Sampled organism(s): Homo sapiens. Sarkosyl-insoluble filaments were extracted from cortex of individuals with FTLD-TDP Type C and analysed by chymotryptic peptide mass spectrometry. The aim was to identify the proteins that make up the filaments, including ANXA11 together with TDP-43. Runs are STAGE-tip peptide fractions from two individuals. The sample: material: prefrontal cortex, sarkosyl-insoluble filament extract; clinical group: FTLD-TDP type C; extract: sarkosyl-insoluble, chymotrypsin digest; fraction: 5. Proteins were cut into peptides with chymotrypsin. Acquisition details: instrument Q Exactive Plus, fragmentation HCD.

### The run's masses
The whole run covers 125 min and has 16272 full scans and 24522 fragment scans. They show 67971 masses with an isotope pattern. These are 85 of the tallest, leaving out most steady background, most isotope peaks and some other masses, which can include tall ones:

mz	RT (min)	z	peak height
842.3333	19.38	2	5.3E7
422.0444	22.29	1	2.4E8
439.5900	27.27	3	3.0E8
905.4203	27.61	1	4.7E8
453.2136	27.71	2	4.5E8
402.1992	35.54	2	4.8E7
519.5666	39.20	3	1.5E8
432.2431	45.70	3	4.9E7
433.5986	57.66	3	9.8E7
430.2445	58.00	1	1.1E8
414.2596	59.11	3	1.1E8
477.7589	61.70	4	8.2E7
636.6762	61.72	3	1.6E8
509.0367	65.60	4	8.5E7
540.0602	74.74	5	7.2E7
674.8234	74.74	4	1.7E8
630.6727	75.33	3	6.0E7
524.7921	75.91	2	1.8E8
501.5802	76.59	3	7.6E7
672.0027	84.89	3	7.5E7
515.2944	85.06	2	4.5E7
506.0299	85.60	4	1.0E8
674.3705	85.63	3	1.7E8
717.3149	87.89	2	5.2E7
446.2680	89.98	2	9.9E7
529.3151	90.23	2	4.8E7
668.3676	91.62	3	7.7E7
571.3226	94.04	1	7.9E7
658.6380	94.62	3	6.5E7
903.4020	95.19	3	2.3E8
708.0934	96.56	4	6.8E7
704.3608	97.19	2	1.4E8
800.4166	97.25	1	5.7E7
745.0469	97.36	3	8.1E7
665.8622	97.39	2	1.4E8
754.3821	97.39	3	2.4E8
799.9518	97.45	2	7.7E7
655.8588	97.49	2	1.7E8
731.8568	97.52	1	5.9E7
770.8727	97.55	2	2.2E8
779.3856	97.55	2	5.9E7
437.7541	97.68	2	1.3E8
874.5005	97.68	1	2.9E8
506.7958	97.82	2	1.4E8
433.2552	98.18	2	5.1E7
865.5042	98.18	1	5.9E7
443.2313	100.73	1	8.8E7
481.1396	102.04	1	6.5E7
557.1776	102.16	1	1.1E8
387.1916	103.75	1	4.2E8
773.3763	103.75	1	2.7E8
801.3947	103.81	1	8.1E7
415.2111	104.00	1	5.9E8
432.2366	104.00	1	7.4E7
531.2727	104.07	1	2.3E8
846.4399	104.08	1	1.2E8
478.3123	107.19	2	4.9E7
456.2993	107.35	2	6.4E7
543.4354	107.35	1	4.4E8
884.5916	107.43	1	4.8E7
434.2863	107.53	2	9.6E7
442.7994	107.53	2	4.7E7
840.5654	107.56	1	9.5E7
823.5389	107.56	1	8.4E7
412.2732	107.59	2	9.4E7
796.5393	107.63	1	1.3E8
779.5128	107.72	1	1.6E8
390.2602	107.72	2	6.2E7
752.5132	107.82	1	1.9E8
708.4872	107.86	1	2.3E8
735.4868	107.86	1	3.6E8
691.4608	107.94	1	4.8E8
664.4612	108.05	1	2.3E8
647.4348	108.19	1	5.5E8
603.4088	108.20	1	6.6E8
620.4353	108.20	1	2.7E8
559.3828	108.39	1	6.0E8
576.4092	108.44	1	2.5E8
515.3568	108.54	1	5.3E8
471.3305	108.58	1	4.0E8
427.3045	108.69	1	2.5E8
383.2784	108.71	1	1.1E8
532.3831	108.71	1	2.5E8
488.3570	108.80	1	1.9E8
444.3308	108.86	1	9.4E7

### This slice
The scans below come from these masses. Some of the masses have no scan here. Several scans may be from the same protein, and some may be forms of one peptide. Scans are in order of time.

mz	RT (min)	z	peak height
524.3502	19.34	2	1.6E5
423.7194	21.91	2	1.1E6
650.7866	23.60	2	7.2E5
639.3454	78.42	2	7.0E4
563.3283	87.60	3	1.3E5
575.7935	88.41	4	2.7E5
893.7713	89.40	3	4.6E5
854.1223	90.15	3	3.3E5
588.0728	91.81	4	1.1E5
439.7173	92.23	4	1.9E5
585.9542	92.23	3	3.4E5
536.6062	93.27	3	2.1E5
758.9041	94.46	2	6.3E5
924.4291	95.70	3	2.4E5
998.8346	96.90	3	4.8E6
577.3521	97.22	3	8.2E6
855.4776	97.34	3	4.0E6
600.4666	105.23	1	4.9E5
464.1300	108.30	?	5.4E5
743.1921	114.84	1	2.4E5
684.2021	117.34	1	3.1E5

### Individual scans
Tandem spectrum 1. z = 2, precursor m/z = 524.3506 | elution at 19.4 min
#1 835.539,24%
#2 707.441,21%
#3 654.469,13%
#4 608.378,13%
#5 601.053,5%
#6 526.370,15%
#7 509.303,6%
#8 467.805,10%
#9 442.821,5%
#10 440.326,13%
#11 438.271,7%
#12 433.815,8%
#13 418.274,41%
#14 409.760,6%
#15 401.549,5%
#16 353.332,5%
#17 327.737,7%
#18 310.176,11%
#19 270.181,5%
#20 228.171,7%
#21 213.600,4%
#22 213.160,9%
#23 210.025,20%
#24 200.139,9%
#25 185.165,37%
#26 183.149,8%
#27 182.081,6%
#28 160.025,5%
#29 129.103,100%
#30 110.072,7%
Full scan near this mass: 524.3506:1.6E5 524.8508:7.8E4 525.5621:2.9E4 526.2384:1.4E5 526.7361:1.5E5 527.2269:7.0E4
Peaks accounted for:
182.08 y1
310.18 y2
438.27 y3
509.30 y4
608.38 y5
707.44 y6
835.54 y7
418.27 y7++
467.81 y8++
213.16 b2
440.33 b4
433.82 b8++
409.76 y7-NH3++
185.17 a2
200.14 internal AK
228.17 internal VK
270.18 internal VVA
Interpretation: IVKVVAKKY
Assignment confidence: 99%
Protein: Chloride intracellular channel protein 4 (CLIC4, Q9Y696)

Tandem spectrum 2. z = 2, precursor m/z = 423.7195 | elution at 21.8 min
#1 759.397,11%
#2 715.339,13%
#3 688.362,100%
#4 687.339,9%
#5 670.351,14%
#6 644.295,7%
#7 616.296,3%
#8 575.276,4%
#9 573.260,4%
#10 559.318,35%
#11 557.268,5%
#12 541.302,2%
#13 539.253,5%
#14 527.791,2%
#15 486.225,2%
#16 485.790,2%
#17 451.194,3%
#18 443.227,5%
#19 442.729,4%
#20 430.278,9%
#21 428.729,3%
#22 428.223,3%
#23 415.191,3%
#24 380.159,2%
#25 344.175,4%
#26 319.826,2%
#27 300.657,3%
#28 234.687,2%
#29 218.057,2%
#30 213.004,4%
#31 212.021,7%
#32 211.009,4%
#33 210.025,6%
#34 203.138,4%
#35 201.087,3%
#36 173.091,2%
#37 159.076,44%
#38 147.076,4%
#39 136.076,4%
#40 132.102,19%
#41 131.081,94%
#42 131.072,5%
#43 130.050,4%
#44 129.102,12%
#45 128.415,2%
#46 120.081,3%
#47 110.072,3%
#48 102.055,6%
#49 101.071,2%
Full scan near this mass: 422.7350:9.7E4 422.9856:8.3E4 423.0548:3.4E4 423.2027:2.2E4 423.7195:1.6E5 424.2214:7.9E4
Peaks accounted for:
132.10 y1
203.14 y2
430.28 y4
559.32 y5
688.36 y6
759.40 y7
159.08 b2
573.26 b5
644.30 b6
715.34 b7
541.30 y5-H2O
670.35 y6-H2O
131.08 a2
687.34 a7
173.09 internal AE-CO
201.09 internal AE
415.19 internal EER
428.22 internal ERAA
102.06 imm E
Interpretation: SAEERAAL
Assignment confidence: 99%
Protein: Guanine nucleotide-binding protein G(o) subunit alpha (GNAO1, P09471) (or a close relative)

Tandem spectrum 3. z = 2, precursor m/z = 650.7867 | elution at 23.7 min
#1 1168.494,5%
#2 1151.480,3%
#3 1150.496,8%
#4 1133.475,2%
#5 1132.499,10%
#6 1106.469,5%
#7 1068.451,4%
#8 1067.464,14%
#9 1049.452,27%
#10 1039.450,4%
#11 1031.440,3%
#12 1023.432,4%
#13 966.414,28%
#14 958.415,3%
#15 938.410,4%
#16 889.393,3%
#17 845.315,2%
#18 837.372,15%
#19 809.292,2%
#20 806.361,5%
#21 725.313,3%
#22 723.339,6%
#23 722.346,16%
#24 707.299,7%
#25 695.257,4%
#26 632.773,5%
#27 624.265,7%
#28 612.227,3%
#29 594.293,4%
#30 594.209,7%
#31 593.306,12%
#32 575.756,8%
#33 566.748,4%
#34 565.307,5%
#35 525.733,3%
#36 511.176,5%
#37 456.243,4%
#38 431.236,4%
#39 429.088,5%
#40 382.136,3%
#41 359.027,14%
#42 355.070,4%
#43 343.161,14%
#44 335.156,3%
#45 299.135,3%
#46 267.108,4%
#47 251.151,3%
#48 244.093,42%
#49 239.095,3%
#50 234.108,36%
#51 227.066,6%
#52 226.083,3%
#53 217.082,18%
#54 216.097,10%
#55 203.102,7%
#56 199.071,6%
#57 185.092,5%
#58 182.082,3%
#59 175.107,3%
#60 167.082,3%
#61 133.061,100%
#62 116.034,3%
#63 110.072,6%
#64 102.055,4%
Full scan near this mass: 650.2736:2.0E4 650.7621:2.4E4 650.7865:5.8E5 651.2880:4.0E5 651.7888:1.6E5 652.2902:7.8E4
Peaks accounted for:
133.06 y1
234.11 y2
335.16 y3
958.42 y8
244.09 b2
343.16 b3
456.24 b4
593.31 b5
722.35 b6
837.37 b7
966.41 b8
1067.46 b9
116.03 y1-NH3
217.08 y2-NH3
226.08 b2-H2O
227.07 b2-NH3
1049.45 b9-H2O
1150.50 b10-H2O
1151.48 b10-NH3
575.76 b10-H2O++
216.10 a2
565.31 a5
175.11 internal TT-CO
185.09 internal TT-H2O
203.10 internal TT
251.15 internal LH
267.11 internal HE
382.14 internal HED
511.18 internal HEDE
102.06 imm E
110.07 imm H
Interpretation: DQVLHEDETTN
Assignment confidence: 99%
Protein: Guanine nucleotide-binding protein G(o) subunit alpha (GNAO1, P09471)

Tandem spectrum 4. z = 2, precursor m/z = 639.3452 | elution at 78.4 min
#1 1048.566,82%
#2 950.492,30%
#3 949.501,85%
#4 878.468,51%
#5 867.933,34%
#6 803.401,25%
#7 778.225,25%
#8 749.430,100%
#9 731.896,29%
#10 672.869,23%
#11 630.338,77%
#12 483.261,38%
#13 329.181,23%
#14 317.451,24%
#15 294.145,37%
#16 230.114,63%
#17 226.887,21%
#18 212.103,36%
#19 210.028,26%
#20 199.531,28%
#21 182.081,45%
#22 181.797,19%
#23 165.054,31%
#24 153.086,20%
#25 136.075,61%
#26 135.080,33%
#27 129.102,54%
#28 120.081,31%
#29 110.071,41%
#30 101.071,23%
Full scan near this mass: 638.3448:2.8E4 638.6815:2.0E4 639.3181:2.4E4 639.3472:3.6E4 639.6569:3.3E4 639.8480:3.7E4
Peaks accounted for:
182.08 y1
749.43 y6
878.47 y7
949.50 y8
1048.57 y9
230.11 b2
329.18 b3
212.10 b2-H2O
483.26 b9-H2O++
101.07 a1
630.34 p-H2O++
136.08 imm Y
Interpretation: QTVAEGLRQLY
Assignment confidence: 99%
Protein: EH domain-containing protein 1 (EHD1, Q9H4M9)

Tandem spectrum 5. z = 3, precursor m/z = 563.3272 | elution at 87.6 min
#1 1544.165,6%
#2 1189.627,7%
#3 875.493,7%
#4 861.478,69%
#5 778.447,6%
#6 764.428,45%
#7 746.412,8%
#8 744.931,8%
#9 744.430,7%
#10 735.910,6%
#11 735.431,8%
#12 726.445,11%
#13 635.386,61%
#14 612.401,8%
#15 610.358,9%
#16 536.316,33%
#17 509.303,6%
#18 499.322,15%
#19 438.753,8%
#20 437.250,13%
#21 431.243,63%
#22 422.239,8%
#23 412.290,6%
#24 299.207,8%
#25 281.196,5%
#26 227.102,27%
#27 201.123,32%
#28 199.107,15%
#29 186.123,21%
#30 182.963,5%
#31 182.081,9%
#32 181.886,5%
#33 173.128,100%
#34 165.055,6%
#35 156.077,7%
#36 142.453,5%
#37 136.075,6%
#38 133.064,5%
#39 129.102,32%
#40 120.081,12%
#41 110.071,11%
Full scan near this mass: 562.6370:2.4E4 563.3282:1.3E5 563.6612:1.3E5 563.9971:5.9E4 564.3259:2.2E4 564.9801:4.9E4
Peaks accounted for:
182.08 y1
437.25 y3
536.32 y4
635.39 y5
764.43 y6
861.48 y7
431.24 y7++
744.43 y13++
201.12 b2
499.32 b5
612.40 b6
726.45 b7
746.41 y6-H2O
422.24 y7-H2O++
735.43 y13-H2O++
735.91 y13-NH3++
173.13 a2
186.12 internal GK
199.11 internal TP
227.10 internal PE
299.21 internal LGK
412.29 internal LGKI
136.08 imm Y
744.93 y13++ isotope
Interpretation: SLGKIINTPEVVRVY
Assignment confidence: 99%
Protein: EH domain-containing protein 1 (EHD1, Q9H4M9)

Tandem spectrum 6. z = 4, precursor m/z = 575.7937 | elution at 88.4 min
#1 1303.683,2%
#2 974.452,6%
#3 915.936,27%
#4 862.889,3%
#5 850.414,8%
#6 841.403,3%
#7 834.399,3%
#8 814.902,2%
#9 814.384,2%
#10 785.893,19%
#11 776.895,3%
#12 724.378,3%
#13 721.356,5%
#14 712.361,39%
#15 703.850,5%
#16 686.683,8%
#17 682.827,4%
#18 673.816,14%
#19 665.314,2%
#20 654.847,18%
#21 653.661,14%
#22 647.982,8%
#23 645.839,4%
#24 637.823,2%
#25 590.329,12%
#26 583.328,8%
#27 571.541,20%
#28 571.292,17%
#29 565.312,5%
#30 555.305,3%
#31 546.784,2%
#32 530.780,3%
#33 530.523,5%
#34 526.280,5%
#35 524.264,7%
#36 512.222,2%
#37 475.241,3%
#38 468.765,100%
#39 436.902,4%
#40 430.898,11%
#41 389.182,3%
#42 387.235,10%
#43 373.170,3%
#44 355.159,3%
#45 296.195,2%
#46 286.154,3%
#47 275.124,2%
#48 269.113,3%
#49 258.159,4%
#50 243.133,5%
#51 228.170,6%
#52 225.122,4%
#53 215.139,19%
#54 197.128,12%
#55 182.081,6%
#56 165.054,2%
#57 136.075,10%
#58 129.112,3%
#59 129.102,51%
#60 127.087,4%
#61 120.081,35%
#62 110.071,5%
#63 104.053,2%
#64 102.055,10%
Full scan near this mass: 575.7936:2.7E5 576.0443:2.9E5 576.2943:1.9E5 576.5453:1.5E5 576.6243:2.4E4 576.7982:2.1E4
Peaks accounted for:
182.08 y1
269.11 y2
468.77 y7++
526.28 y8++
590.33 y9++
654.85 y10++
436.90 y10+++
712.36 y11++
475.24 y11+++
785.89 y12++
524.26 y12+++
850.41 y13++
915.94 y14++
653.66 y15+++
686.68 y16+++
724.38 y17+++
243.13 b2
682.83 b11++
645.84 y10-H2O++
703.85 y11-NH3++
776.90 y12-H2O++
841.40 y13-H2O++
225.12 b2-H2O
583.33 b5-H2O
974.45 b8-H2O
673.82 b11-H2O++
102.06 a1
215.14 a2
571.29 p-H2O++++
571.54 p-NH3++++
228.17 internal VK
355.16 internal DEK-H2O
373.17 internal DEK
389.18 internal KME
104.05 imm M
120.08 imm F
129.11 imm R
136.08 imm Y
Interpretation: ELVKMEFDEKDLRREISY
Assignment confidence: 99%
Protein: Dynamin-2 (DNM2, P50570)

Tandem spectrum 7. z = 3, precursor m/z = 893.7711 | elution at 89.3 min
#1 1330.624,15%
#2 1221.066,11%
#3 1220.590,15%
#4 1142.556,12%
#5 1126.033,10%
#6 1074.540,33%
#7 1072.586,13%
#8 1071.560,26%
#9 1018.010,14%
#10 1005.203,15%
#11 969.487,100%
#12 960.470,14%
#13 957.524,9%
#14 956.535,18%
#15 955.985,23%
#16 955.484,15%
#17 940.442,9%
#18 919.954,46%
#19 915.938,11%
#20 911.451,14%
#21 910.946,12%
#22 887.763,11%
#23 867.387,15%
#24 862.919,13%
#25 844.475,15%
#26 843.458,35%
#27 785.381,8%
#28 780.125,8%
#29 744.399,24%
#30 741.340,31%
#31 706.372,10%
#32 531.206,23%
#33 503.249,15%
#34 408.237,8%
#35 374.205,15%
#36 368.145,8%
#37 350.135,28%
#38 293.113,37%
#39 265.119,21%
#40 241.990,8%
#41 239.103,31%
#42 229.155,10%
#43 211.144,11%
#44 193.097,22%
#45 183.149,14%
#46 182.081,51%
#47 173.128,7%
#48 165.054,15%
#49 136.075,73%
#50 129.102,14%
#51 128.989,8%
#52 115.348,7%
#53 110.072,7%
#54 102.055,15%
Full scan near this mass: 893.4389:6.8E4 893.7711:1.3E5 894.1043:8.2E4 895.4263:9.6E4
Peaks accounted for:
182.08 y1
239.10 y2
368.15 y3
531.21 y4
741.34 y6
744.40 b8
843.46 b9
956.54 b10
1071.56 b11
862.92 b18++
919.95 b19++
969.49 b20++
1018.01 b21++
1074.54 b22++
1220.59 b24++
350.14 y3-H2O
1330.62 y12-H2O
785.38 b17-H2O++
910.95 b19-H2O++
911.45 b19-NH3++
960.47 b20-H2O++
887.76 p-NH3+++
183.15 internal PI-CO
211.14 internal PI
265.12 internal YE-CO
293.11 internal YE
374.21 internal PIY
503.25 internal PIYE
102.06 imm E
110.07 imm H
136.08 imm Y
Interpretation: ASGRTTGIVLDSGDGVTHNVPIYEGY isolated at M+1
Assignment confidence: 90%
Protein: Actin, alpha skeletal muscle (ACTA1, P68133) (or a close relative)

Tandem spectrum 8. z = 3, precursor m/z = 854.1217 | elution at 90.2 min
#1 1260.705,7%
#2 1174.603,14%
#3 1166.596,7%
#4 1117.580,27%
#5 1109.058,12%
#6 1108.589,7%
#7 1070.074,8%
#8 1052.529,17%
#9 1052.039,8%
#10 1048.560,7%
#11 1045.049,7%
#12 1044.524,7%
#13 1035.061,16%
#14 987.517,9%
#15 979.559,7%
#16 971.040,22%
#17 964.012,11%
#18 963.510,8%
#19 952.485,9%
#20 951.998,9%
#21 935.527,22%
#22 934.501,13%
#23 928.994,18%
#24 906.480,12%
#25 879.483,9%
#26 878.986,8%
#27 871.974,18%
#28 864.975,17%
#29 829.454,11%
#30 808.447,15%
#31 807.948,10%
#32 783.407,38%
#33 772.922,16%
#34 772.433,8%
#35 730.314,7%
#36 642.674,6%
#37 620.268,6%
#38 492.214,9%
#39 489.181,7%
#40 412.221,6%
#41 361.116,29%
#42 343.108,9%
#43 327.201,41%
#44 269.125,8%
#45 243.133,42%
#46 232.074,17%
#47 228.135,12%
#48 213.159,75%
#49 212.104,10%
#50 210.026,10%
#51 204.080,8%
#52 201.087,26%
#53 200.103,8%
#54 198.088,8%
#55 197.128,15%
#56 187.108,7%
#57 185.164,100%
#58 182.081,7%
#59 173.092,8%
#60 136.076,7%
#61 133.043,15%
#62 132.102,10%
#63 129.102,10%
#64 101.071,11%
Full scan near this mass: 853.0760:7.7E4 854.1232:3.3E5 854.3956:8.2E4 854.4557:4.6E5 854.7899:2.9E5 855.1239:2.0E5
Peaks accounted for:
132.10 y1
492.21 y4
620.27 y5
1117.58 y23++
1174.60 y24++
783.41 y24+++
213.16 b2
327.20 b3
1260.71 b13
878.99 b19++
935.53 b20++
971.04 b21++
243.13 y2-H2O
1109.06 y23-NH3++
185.16 a2
173.09 internal AT
200.10 internal AQ
201.09 internal AE
204.08 internal C[+57.0215]A-CO
212.10 internal NP
228.14 internal IN
232.07 internal C[+57.0215]A
343.11 internal C[+57.0215]AE-H2O
361.12 internal C[+57.0215]AE
412.22 internal INPS
101.07 imm Q
133.04 imm C(cam)
879.48 b19++ isotope
Interpretation: VINPSGGLISKGHPLGATGLAQC[+57.0215]AEL
Assignment confidence: 90%
Protein: Sterol carrier protein 2 (SCP2, P22307)

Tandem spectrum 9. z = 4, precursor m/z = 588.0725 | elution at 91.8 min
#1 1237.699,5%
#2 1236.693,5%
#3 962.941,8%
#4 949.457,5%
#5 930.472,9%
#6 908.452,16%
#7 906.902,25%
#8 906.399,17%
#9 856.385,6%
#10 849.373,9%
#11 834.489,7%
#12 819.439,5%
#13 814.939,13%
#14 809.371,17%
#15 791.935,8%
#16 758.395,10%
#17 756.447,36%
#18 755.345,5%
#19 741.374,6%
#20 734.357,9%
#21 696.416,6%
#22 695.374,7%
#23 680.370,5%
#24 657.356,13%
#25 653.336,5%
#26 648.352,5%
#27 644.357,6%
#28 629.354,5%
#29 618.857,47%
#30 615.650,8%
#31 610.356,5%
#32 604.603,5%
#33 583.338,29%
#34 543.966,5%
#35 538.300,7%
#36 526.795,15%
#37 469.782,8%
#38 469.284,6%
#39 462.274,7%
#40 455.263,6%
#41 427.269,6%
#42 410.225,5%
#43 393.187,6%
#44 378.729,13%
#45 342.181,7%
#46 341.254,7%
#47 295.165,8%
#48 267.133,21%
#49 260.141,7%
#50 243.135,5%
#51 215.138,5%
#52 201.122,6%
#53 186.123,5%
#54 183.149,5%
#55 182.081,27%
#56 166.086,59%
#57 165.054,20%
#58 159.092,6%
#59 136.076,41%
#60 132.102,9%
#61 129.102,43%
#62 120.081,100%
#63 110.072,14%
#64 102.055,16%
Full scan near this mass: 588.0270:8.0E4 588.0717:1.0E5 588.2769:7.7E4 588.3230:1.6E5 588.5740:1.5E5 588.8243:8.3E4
Peaks accounted for:
166.09 y1
267.13 y2
696.42 b6
469.28 b8++
526.80 b9++
583.34 b10++
1236.69 b11
618.86 b11++
814.94 b15++
657.36 b18+++
342.18 internal PPF
393.19 internal PGTH
455.26 internal PPFI
110.07 imm H
120.08 imm F
1237.70 b11 isotope
Interpretation: KRKPADLQN[+0.9840]LAPGTHPPFITF
Assignment confidence: 80%
Competing matches: KRKPADLQ[+0.9840]NLAPGTHPPFITF [10%]
Positional isomers that this scan does not fully resolve.
Protein: Chloride intracellular channel protein 4 (CLIC4, Q9Y696)

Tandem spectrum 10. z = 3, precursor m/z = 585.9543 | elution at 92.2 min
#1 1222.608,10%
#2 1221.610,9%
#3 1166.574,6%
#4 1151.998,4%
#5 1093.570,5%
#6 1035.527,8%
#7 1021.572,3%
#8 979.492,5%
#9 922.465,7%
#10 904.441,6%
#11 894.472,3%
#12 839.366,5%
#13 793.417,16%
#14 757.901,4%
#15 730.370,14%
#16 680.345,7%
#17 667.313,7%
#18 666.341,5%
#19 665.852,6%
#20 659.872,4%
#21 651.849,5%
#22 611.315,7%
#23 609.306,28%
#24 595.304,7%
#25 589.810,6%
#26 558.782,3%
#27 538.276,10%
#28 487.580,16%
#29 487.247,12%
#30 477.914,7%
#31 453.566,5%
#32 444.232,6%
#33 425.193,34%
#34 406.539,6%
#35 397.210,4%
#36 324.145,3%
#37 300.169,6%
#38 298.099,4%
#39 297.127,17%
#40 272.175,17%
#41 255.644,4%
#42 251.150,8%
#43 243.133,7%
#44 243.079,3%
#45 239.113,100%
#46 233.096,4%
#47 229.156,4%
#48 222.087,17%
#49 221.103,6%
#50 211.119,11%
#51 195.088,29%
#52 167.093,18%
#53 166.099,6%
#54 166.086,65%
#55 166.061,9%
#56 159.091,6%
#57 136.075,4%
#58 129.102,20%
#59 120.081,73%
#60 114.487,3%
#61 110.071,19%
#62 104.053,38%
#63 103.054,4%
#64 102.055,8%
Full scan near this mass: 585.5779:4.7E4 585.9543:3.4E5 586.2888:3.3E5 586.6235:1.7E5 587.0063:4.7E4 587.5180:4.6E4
Peaks accounted for:
166.09 y1
297.13 y2
666.34 y11++
239.11 b2
425.19 b3
538.28 b4
667.31 b5
839.37 b7
609.31 b10++
665.85 b11++
730.37 b12++
221.10 b2-H2O
211.12 a2
243.13 internal IE
251.15 internal LH
272.18 internal WI-CO
300.17 internal WI
324.15 internal HW
102.06 imm E
104.05 imm M
110.07 imm H
120.08 imm F
159.09 imm W
Interpretation: THWIEGDKLHLEMF
Assignment confidence: 99%
Protein: Retinoid-binding protein 7 (RBP7, Q96R05)

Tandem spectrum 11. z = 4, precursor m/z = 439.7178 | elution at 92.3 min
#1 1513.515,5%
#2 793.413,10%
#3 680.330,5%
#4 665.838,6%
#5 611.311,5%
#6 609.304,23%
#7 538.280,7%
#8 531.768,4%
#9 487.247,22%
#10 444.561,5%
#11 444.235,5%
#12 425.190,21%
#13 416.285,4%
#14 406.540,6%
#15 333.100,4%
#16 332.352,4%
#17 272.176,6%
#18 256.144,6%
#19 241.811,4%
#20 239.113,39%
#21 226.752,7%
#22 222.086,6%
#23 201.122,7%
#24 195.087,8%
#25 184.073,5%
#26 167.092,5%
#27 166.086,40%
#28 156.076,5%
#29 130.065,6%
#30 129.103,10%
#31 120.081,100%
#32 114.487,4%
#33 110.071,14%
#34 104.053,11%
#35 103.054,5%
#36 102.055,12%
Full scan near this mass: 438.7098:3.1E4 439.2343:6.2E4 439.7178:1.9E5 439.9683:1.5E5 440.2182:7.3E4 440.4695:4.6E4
Same neutral mass as scan 10, at another charge and at about the same time. Recurring here: that scan's b2, b3, b4, b10++, b11++ and y1.
Peaks accounted for:
166.09 y1
444.56 y11+++
239.11 b2
425.19 b3
538.28 b4
609.30 b10++
406.54 b10+++
665.84 b11++
444.24 b11+++
487.25 b12+++
531.77 b9-H2O++
102.06 imm E
104.05 imm M
110.07 imm H
120.08 imm F
Interpretation: THWIEGDKLHLEMF
Assignment confidence: 99%
Protein: Retinoid-binding protein 7 (RBP7, Q96R05)

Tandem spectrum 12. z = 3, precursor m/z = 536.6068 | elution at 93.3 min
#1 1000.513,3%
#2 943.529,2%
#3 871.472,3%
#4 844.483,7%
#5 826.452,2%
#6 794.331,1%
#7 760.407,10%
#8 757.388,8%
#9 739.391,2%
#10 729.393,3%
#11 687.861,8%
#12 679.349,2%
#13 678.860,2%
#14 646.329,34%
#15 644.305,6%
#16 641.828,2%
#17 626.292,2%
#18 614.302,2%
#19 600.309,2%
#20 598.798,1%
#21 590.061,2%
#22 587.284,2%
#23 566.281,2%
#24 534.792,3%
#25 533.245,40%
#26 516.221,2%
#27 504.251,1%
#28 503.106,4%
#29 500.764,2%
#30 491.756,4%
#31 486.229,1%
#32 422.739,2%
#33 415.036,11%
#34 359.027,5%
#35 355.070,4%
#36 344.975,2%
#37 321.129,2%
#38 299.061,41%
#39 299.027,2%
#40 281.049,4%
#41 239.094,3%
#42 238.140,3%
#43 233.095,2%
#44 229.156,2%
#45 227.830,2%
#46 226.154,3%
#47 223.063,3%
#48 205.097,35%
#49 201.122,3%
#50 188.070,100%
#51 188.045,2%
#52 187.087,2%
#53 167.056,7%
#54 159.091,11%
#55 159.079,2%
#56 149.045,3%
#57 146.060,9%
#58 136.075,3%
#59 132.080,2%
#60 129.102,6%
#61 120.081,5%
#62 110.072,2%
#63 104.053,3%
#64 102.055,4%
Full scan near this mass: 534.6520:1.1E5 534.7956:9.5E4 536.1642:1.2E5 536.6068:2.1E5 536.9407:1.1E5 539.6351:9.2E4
Peaks accounted for:
205.10 y1
533.25 b4
646.33 b5
871.47 b7
1000.51 b8
500.76 b8++
566.28 b9++
187.09 y1-H2O
516.22 b4-NH3
491.76 b8-H2O++
587.28 internal PKEMT
644.31 internal PKEMTG
102.06 imm E
104.05 imm M
120.08 imm F
159.09 imm W
Interpretation: RNFDIPKEMTGIW isolated at M+1
Assignment confidence: 99%
Protein: Chloride intracellular channel protein 4 (CLIC4, Q9Y696)

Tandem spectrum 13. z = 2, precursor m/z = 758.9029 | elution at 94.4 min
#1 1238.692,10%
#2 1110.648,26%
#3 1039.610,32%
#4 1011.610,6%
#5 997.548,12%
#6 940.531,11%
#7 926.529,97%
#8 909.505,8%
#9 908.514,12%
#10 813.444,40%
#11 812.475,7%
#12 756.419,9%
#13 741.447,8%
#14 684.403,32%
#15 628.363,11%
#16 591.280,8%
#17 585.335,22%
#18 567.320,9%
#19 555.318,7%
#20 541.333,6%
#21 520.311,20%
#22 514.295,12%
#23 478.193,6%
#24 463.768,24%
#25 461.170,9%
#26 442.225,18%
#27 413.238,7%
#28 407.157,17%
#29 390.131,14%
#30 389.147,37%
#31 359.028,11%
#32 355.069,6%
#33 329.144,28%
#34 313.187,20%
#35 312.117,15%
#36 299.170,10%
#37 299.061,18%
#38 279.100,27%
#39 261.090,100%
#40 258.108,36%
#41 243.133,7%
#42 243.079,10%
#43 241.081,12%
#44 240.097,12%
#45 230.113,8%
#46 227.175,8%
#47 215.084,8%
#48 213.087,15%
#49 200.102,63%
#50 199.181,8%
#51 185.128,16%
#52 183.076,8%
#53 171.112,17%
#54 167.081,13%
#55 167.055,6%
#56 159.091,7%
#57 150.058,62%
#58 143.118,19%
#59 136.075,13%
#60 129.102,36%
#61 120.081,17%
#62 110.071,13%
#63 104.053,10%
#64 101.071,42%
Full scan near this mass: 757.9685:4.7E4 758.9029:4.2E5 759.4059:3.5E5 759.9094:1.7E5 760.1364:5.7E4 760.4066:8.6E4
Peaks accounted for:
150.06 y1
279.10 y2
407.16 y3
478.19 y4
591.28 y5
171.11 b2
299.17 b3
514.30 b5
585.34 b6
684.40 b7
813.44 b8
926.53 b9
463.77 b9++
1039.61 b10
520.31 b10++
1110.65 b11
261.09 y2-H2O
389.15 y3-H2O
390.13 y3-NH3
461.17 y4-NH3
567.32 b6-H2O
908.51 b9-H2O
909.51 b9-NH3
143.12 a2
1011.61 a10
185.13 internal LA
199.18 internal IL-CO
200.10 internal AQ
227.18 internal IL
230.11 internal QE-CO
240.10 internal QE-H2O
243.13 internal EI
258.11 internal QE
313.19 internal LAQ
329.14 internal AQE
413.24 internal AVEI
442.23 internal LAQE
101.07 imm Q
104.05 imm M
Interpretation: GLQSKAVEILAQEM
Assignment confidence: 99%
Protein: Sterol carrier protein 2 (SCP2, P22307)

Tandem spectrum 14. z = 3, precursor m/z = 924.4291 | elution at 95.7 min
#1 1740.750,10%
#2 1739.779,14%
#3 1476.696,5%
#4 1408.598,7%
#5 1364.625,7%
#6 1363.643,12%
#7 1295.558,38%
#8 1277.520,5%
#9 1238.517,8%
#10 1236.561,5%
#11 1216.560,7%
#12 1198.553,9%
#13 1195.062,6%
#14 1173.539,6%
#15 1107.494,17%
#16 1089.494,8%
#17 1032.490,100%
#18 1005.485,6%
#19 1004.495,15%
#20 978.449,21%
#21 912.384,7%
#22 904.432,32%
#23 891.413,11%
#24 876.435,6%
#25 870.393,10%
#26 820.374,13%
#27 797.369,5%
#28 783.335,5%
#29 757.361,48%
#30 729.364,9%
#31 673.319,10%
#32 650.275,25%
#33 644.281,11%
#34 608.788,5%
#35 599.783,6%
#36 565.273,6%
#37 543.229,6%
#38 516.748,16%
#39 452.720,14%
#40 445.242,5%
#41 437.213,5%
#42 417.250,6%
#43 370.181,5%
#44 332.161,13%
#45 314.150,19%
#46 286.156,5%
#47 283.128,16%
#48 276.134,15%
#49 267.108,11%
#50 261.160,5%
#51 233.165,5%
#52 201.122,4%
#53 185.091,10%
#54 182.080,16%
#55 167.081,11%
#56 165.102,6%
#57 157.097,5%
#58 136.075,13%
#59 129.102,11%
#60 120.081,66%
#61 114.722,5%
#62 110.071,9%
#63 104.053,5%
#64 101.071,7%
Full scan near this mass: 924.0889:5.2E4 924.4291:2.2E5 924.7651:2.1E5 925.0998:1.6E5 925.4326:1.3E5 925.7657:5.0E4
Peaks accounted for:
182.08 y1
283.13 y2
650.28 y5
820.37 y7
891.41 y8
978.45 y9
1107.49 y10
1238.52 y11
1295.56 y12
1739.78 y16
870.39 y16++
543.23 b4
644.28 b5
757.36 b6
904.43 b7
452.72 b7++
1032.49 b8
516.75 b8++
565.27 b9++
1216.56 b10
608.79 b10++
1363.64 b11
437.21 y8-H2O++
1089.49 y10-H2O
370.18 b6-H2O++
1198.55 b10-H2O
599.78 b10-H2O++
673.32 b11-H2O++
1236.56 b22-NH3++
729.36 a6
876.44 a7
1004.50 a8
157.10 internal PS-CO
167.08 internal PS-H2O
185.09 internal PS
233.17 internal LF-CO
261.16 internal LF
267.11 internal HE
276.13 internal FQ
314.15 internal PSF-H2O
332.16 internal PSF
445.24 internal PSFI
101.07 imm Q
104.05 imm M
110.07 imm H
120.08 imm F
136.08 imm Y
Interpretation: RC[+57.0215]PETLFQPSFIGMESAGIHETTY
Assignment confidence: 99%
Protein: Actin, alpha skeletal muscle (ACTA1, P68133) (or a close relative)

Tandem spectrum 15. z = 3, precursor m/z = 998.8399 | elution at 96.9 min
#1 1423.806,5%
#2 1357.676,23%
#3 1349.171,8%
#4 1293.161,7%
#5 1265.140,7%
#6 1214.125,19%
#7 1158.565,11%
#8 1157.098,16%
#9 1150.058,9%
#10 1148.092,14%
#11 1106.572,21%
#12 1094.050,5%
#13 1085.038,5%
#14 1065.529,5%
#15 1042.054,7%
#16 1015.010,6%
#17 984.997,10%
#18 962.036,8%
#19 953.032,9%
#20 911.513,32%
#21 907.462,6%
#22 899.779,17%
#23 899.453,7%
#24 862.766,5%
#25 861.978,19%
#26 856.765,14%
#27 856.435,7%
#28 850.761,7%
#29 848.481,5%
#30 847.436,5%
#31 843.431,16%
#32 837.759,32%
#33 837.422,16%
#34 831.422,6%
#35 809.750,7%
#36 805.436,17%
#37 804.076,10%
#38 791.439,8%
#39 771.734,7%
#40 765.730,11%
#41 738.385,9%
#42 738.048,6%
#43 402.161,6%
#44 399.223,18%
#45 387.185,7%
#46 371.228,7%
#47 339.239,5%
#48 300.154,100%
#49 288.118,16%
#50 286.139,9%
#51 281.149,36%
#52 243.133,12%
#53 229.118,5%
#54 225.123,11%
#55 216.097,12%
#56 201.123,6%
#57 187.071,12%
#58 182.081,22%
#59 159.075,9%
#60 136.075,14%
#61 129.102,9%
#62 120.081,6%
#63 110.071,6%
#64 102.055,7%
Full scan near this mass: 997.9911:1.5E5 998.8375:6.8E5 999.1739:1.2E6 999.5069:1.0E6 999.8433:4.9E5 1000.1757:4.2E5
Peaks accounted for:
182.08 y1
281.15 y2
243.13 b2
300.15 b3
399.22 b4
805.44 b15++
861.98 b16++
911.51 b17++
962.04 b18++
1042.05 b19++
1106.57 b20++
1157.10 b21++
1214.13 b22++
1293.16 b24++
1357.68 b25++
225.12 b2-H2O
953.03 b18-H2O++
1148.09 b21-H2O++
1349.17 b25-NH3++
102.06 a1
371.23 a4
159.08 internal TG
187.07 internal EG
201.12 internal VT
216.10 internal TN
229.12 internal EV
286.14 internal GEV
288.12 internal TGE
339.24 internal PIK
387.19 internal TGEV
402.16 internal NTGE
110.07 imm H
136.08 imm Y
Interpretation: [+42.0106]-SIGVPIKVLHEAEGHIVTC[+57.0215]ETNTGEVY
Assignment confidence: 90%
Protein: Small nuclear ribonucleoprotein Sm D3 (SNRPD3, P62318)

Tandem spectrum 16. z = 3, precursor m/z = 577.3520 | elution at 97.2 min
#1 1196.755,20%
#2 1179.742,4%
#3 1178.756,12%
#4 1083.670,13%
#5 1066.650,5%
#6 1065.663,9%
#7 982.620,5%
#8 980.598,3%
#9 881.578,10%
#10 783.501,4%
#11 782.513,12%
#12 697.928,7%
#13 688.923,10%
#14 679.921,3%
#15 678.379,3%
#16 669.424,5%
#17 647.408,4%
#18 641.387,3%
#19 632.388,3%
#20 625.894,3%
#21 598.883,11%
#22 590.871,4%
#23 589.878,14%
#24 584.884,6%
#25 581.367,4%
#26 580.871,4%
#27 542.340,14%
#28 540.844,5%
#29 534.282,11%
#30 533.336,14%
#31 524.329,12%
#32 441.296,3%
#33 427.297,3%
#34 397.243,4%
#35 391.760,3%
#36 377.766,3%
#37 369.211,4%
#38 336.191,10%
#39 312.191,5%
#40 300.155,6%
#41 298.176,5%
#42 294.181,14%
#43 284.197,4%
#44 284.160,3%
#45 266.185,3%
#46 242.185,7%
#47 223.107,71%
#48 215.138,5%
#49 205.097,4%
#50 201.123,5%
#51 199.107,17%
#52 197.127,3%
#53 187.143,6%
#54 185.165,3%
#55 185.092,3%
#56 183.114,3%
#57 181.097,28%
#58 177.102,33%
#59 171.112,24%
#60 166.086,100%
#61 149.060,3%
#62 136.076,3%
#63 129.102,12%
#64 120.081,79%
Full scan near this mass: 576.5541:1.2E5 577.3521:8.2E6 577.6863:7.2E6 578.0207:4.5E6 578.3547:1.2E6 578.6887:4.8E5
Peaks accounted for:
166.09 y1
223.11 y2
336.19 y3
242.19 b2
669.42 b6
782.51 b7
391.76 b7++
881.58 b8
441.30 b8++
982.62 b9
1083.67 b10
542.34 b10++
1196.76 b11
598.88 b11++
647.41 b12++
697.93 b13++
205.10 y2-H2O
1065.66 b10-H2O
1066.65 b10-NH3
533.34 b10-H2O++
1178.76 b11-H2O
1179.74 b11-NH3
589.88 b11-H2O++
688.92 b13-H2O++
171.11 internal LG
181.10 internal PT-H2O
183.11 internal VT-H2O
187.14 internal TI-CO
197.13 internal TI-H2O
199.11 internal PT
201.12 internal VT
215.14 internal TI
294.18 internal TIP-H2O
300.16 internal LGE
312.19 internal TIP
369.21 internal PTIG
120.08 imm F
Interpretation: KLKLGEIVTTIPTIGF
Assignment confidence: 99%
Protein: ADP-ribosylation factor 4 (ARF4, P18085) (or a close relative)

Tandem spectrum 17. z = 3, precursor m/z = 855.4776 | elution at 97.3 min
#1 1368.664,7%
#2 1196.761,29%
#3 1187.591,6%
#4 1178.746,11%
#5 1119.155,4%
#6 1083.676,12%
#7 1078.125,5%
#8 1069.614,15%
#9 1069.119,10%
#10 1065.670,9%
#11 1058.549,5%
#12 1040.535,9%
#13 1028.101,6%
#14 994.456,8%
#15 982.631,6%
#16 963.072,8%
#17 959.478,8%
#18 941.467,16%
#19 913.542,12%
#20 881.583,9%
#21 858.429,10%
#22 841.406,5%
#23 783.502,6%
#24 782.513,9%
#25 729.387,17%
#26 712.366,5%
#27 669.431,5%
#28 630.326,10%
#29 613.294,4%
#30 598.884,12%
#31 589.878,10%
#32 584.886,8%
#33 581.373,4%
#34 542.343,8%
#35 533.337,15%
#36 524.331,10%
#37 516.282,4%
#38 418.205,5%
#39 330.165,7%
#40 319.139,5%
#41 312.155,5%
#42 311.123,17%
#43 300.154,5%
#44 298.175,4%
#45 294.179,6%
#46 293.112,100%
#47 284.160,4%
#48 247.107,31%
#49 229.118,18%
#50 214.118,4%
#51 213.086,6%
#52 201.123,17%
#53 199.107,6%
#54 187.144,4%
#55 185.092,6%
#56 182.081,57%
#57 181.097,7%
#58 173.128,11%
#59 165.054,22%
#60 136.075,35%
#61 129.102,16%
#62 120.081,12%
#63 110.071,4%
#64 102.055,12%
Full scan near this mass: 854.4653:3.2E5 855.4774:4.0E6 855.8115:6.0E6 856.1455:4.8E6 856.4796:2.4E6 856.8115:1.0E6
Against scan 16, the neutral mass is about 834.38 Da heavier. The peaks in common include that scan's b6, b7, b8, b9, b10, b10++, b11 and b11++.
Peaks accounted for:
182.08 y1
311.12 y2
1368.66 y12
669.43 b6
782.51 b7
881.58 b8
982.63 b9
1083.68 b10
542.34 b10++
1196.76 b11
598.88 b11++
913.54 b17++
963.07 b18++
1078.13 b20++
293.11 y2-H2O
1065.67 b10-H2O
533.34 b10-H2O++
1178.75 b11-H2O
589.88 b11-H2O++
1069.12 b20-H2O++
1069.61 b20-NH3++
173.13 internal VT-CO
181.10 internal PT-H2O
199.11 internal PT
201.12 internal VT
214.12 internal NV
229.12 internal VE
300.15 internal LGE
312.16 internal VET-H2O
319.14 internal GFN
330.17 internal VET
418.21 internal GFNV
516.28 internal PTIGF
630.33 internal PTIGFN
102.06 imm E
120.08 imm F
136.08 imm Y
Interpretation: KLKLGEIVTTIPTIGFNVETVEY
Assignment confidence: 99%
Protein: ADP-ribosylation factor 4 (ARF4, P18085) (or a close relative)

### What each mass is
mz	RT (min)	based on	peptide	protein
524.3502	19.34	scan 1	IVKVVAKKY	CLIC4
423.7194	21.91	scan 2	SAEERAAL	GNAO1 (or a close relative)
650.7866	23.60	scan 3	DQVLHEDETTN	GNAO1
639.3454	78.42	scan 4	QTVAEGLRQLY	EHD1
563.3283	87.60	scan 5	SLGKIINTPEVVRVY	EHD1
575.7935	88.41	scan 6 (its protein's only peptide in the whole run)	ELVKMEFDEKDLRREISY	DNM2 (rests on one peptide)
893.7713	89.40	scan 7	ASGRTTGIVLDSGDGVTHNVPIYEGY isolated at M+1	ACTA1 (or a close relative)
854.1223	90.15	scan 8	VINPSGGLISKGHPLGATGLAQC[+57.0215]AEL	SCP2
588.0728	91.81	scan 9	KRKPADLQN[+0.9840]LAPGTHPPFITF (site uncertain)	CLIC4
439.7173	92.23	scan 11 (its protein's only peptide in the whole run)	THWIEGDKLHLEMF	RBP7 (rests on one peptide)
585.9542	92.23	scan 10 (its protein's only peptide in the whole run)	THWIEGDKLHLEMF	RBP7 (rests on one peptide)
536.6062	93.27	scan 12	RNFDIPKEMTGIW isolated at M+1	CLIC4
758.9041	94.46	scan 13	GLQSKAVEILAQEM	SCP2
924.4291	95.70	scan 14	RC[+57.0215]PETLFQPSFIGMESAGIHETTY	ACTA1 (or a close relative)
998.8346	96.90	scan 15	[+42.0106]-SIGVPIKVLHEAEGHIVTC[+57.0215]ETNTGEVY	SNRPD3
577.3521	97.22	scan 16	KLKLGEIVTTIPTIGF	ARF4 (or a close relative)
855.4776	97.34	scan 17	KLKLGEIVTTIPTIGFNVETVEY	ARF4 (or a close relative)
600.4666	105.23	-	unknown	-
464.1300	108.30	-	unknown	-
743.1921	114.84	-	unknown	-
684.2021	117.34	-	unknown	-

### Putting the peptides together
- Scans 1, 9 and 12: 3 peptides of Chloride intracellular channel protein 4 (CLIC4, Q9Y696). These scans cover residues 60-80 and 197-218 of its 253 residues.
- Scans 2 and 3: 2 peptides of Guanine nucleotide-binding protein G(o) subunit alpha (GNAO1, P09471). These scans cover residues 6-13 and 232-242 of its 354 residues. 1 of the peptides could also come from a close relative.
- Scans 4 and 5: 2 peptides of EH domain-containing protein 1 (EHD1, Q9H4M9). These scans cover residues 19-29 and 239-253 of its 534 residues.
- Scans 7 and 14: 2 peptides of Actin, alpha skeletal muscle (ACTA1, P68133). These scans cover residues 146-171 and 258-281 of its 377 residues. Each could also come from a close relative.
- Scans 8 and 13: 2 peptides of Sterol carrier protein 2 (SCP2, P22307). These scans cover residues 246-259 and 343-368 of its 547 residues.
- Scans 16 and 17: 2 peptides of ADP-ribosylation factor 4 (ARF4, P18085). These scans cover residues 36-58 of its 180 residues. Each could also come from a close relative.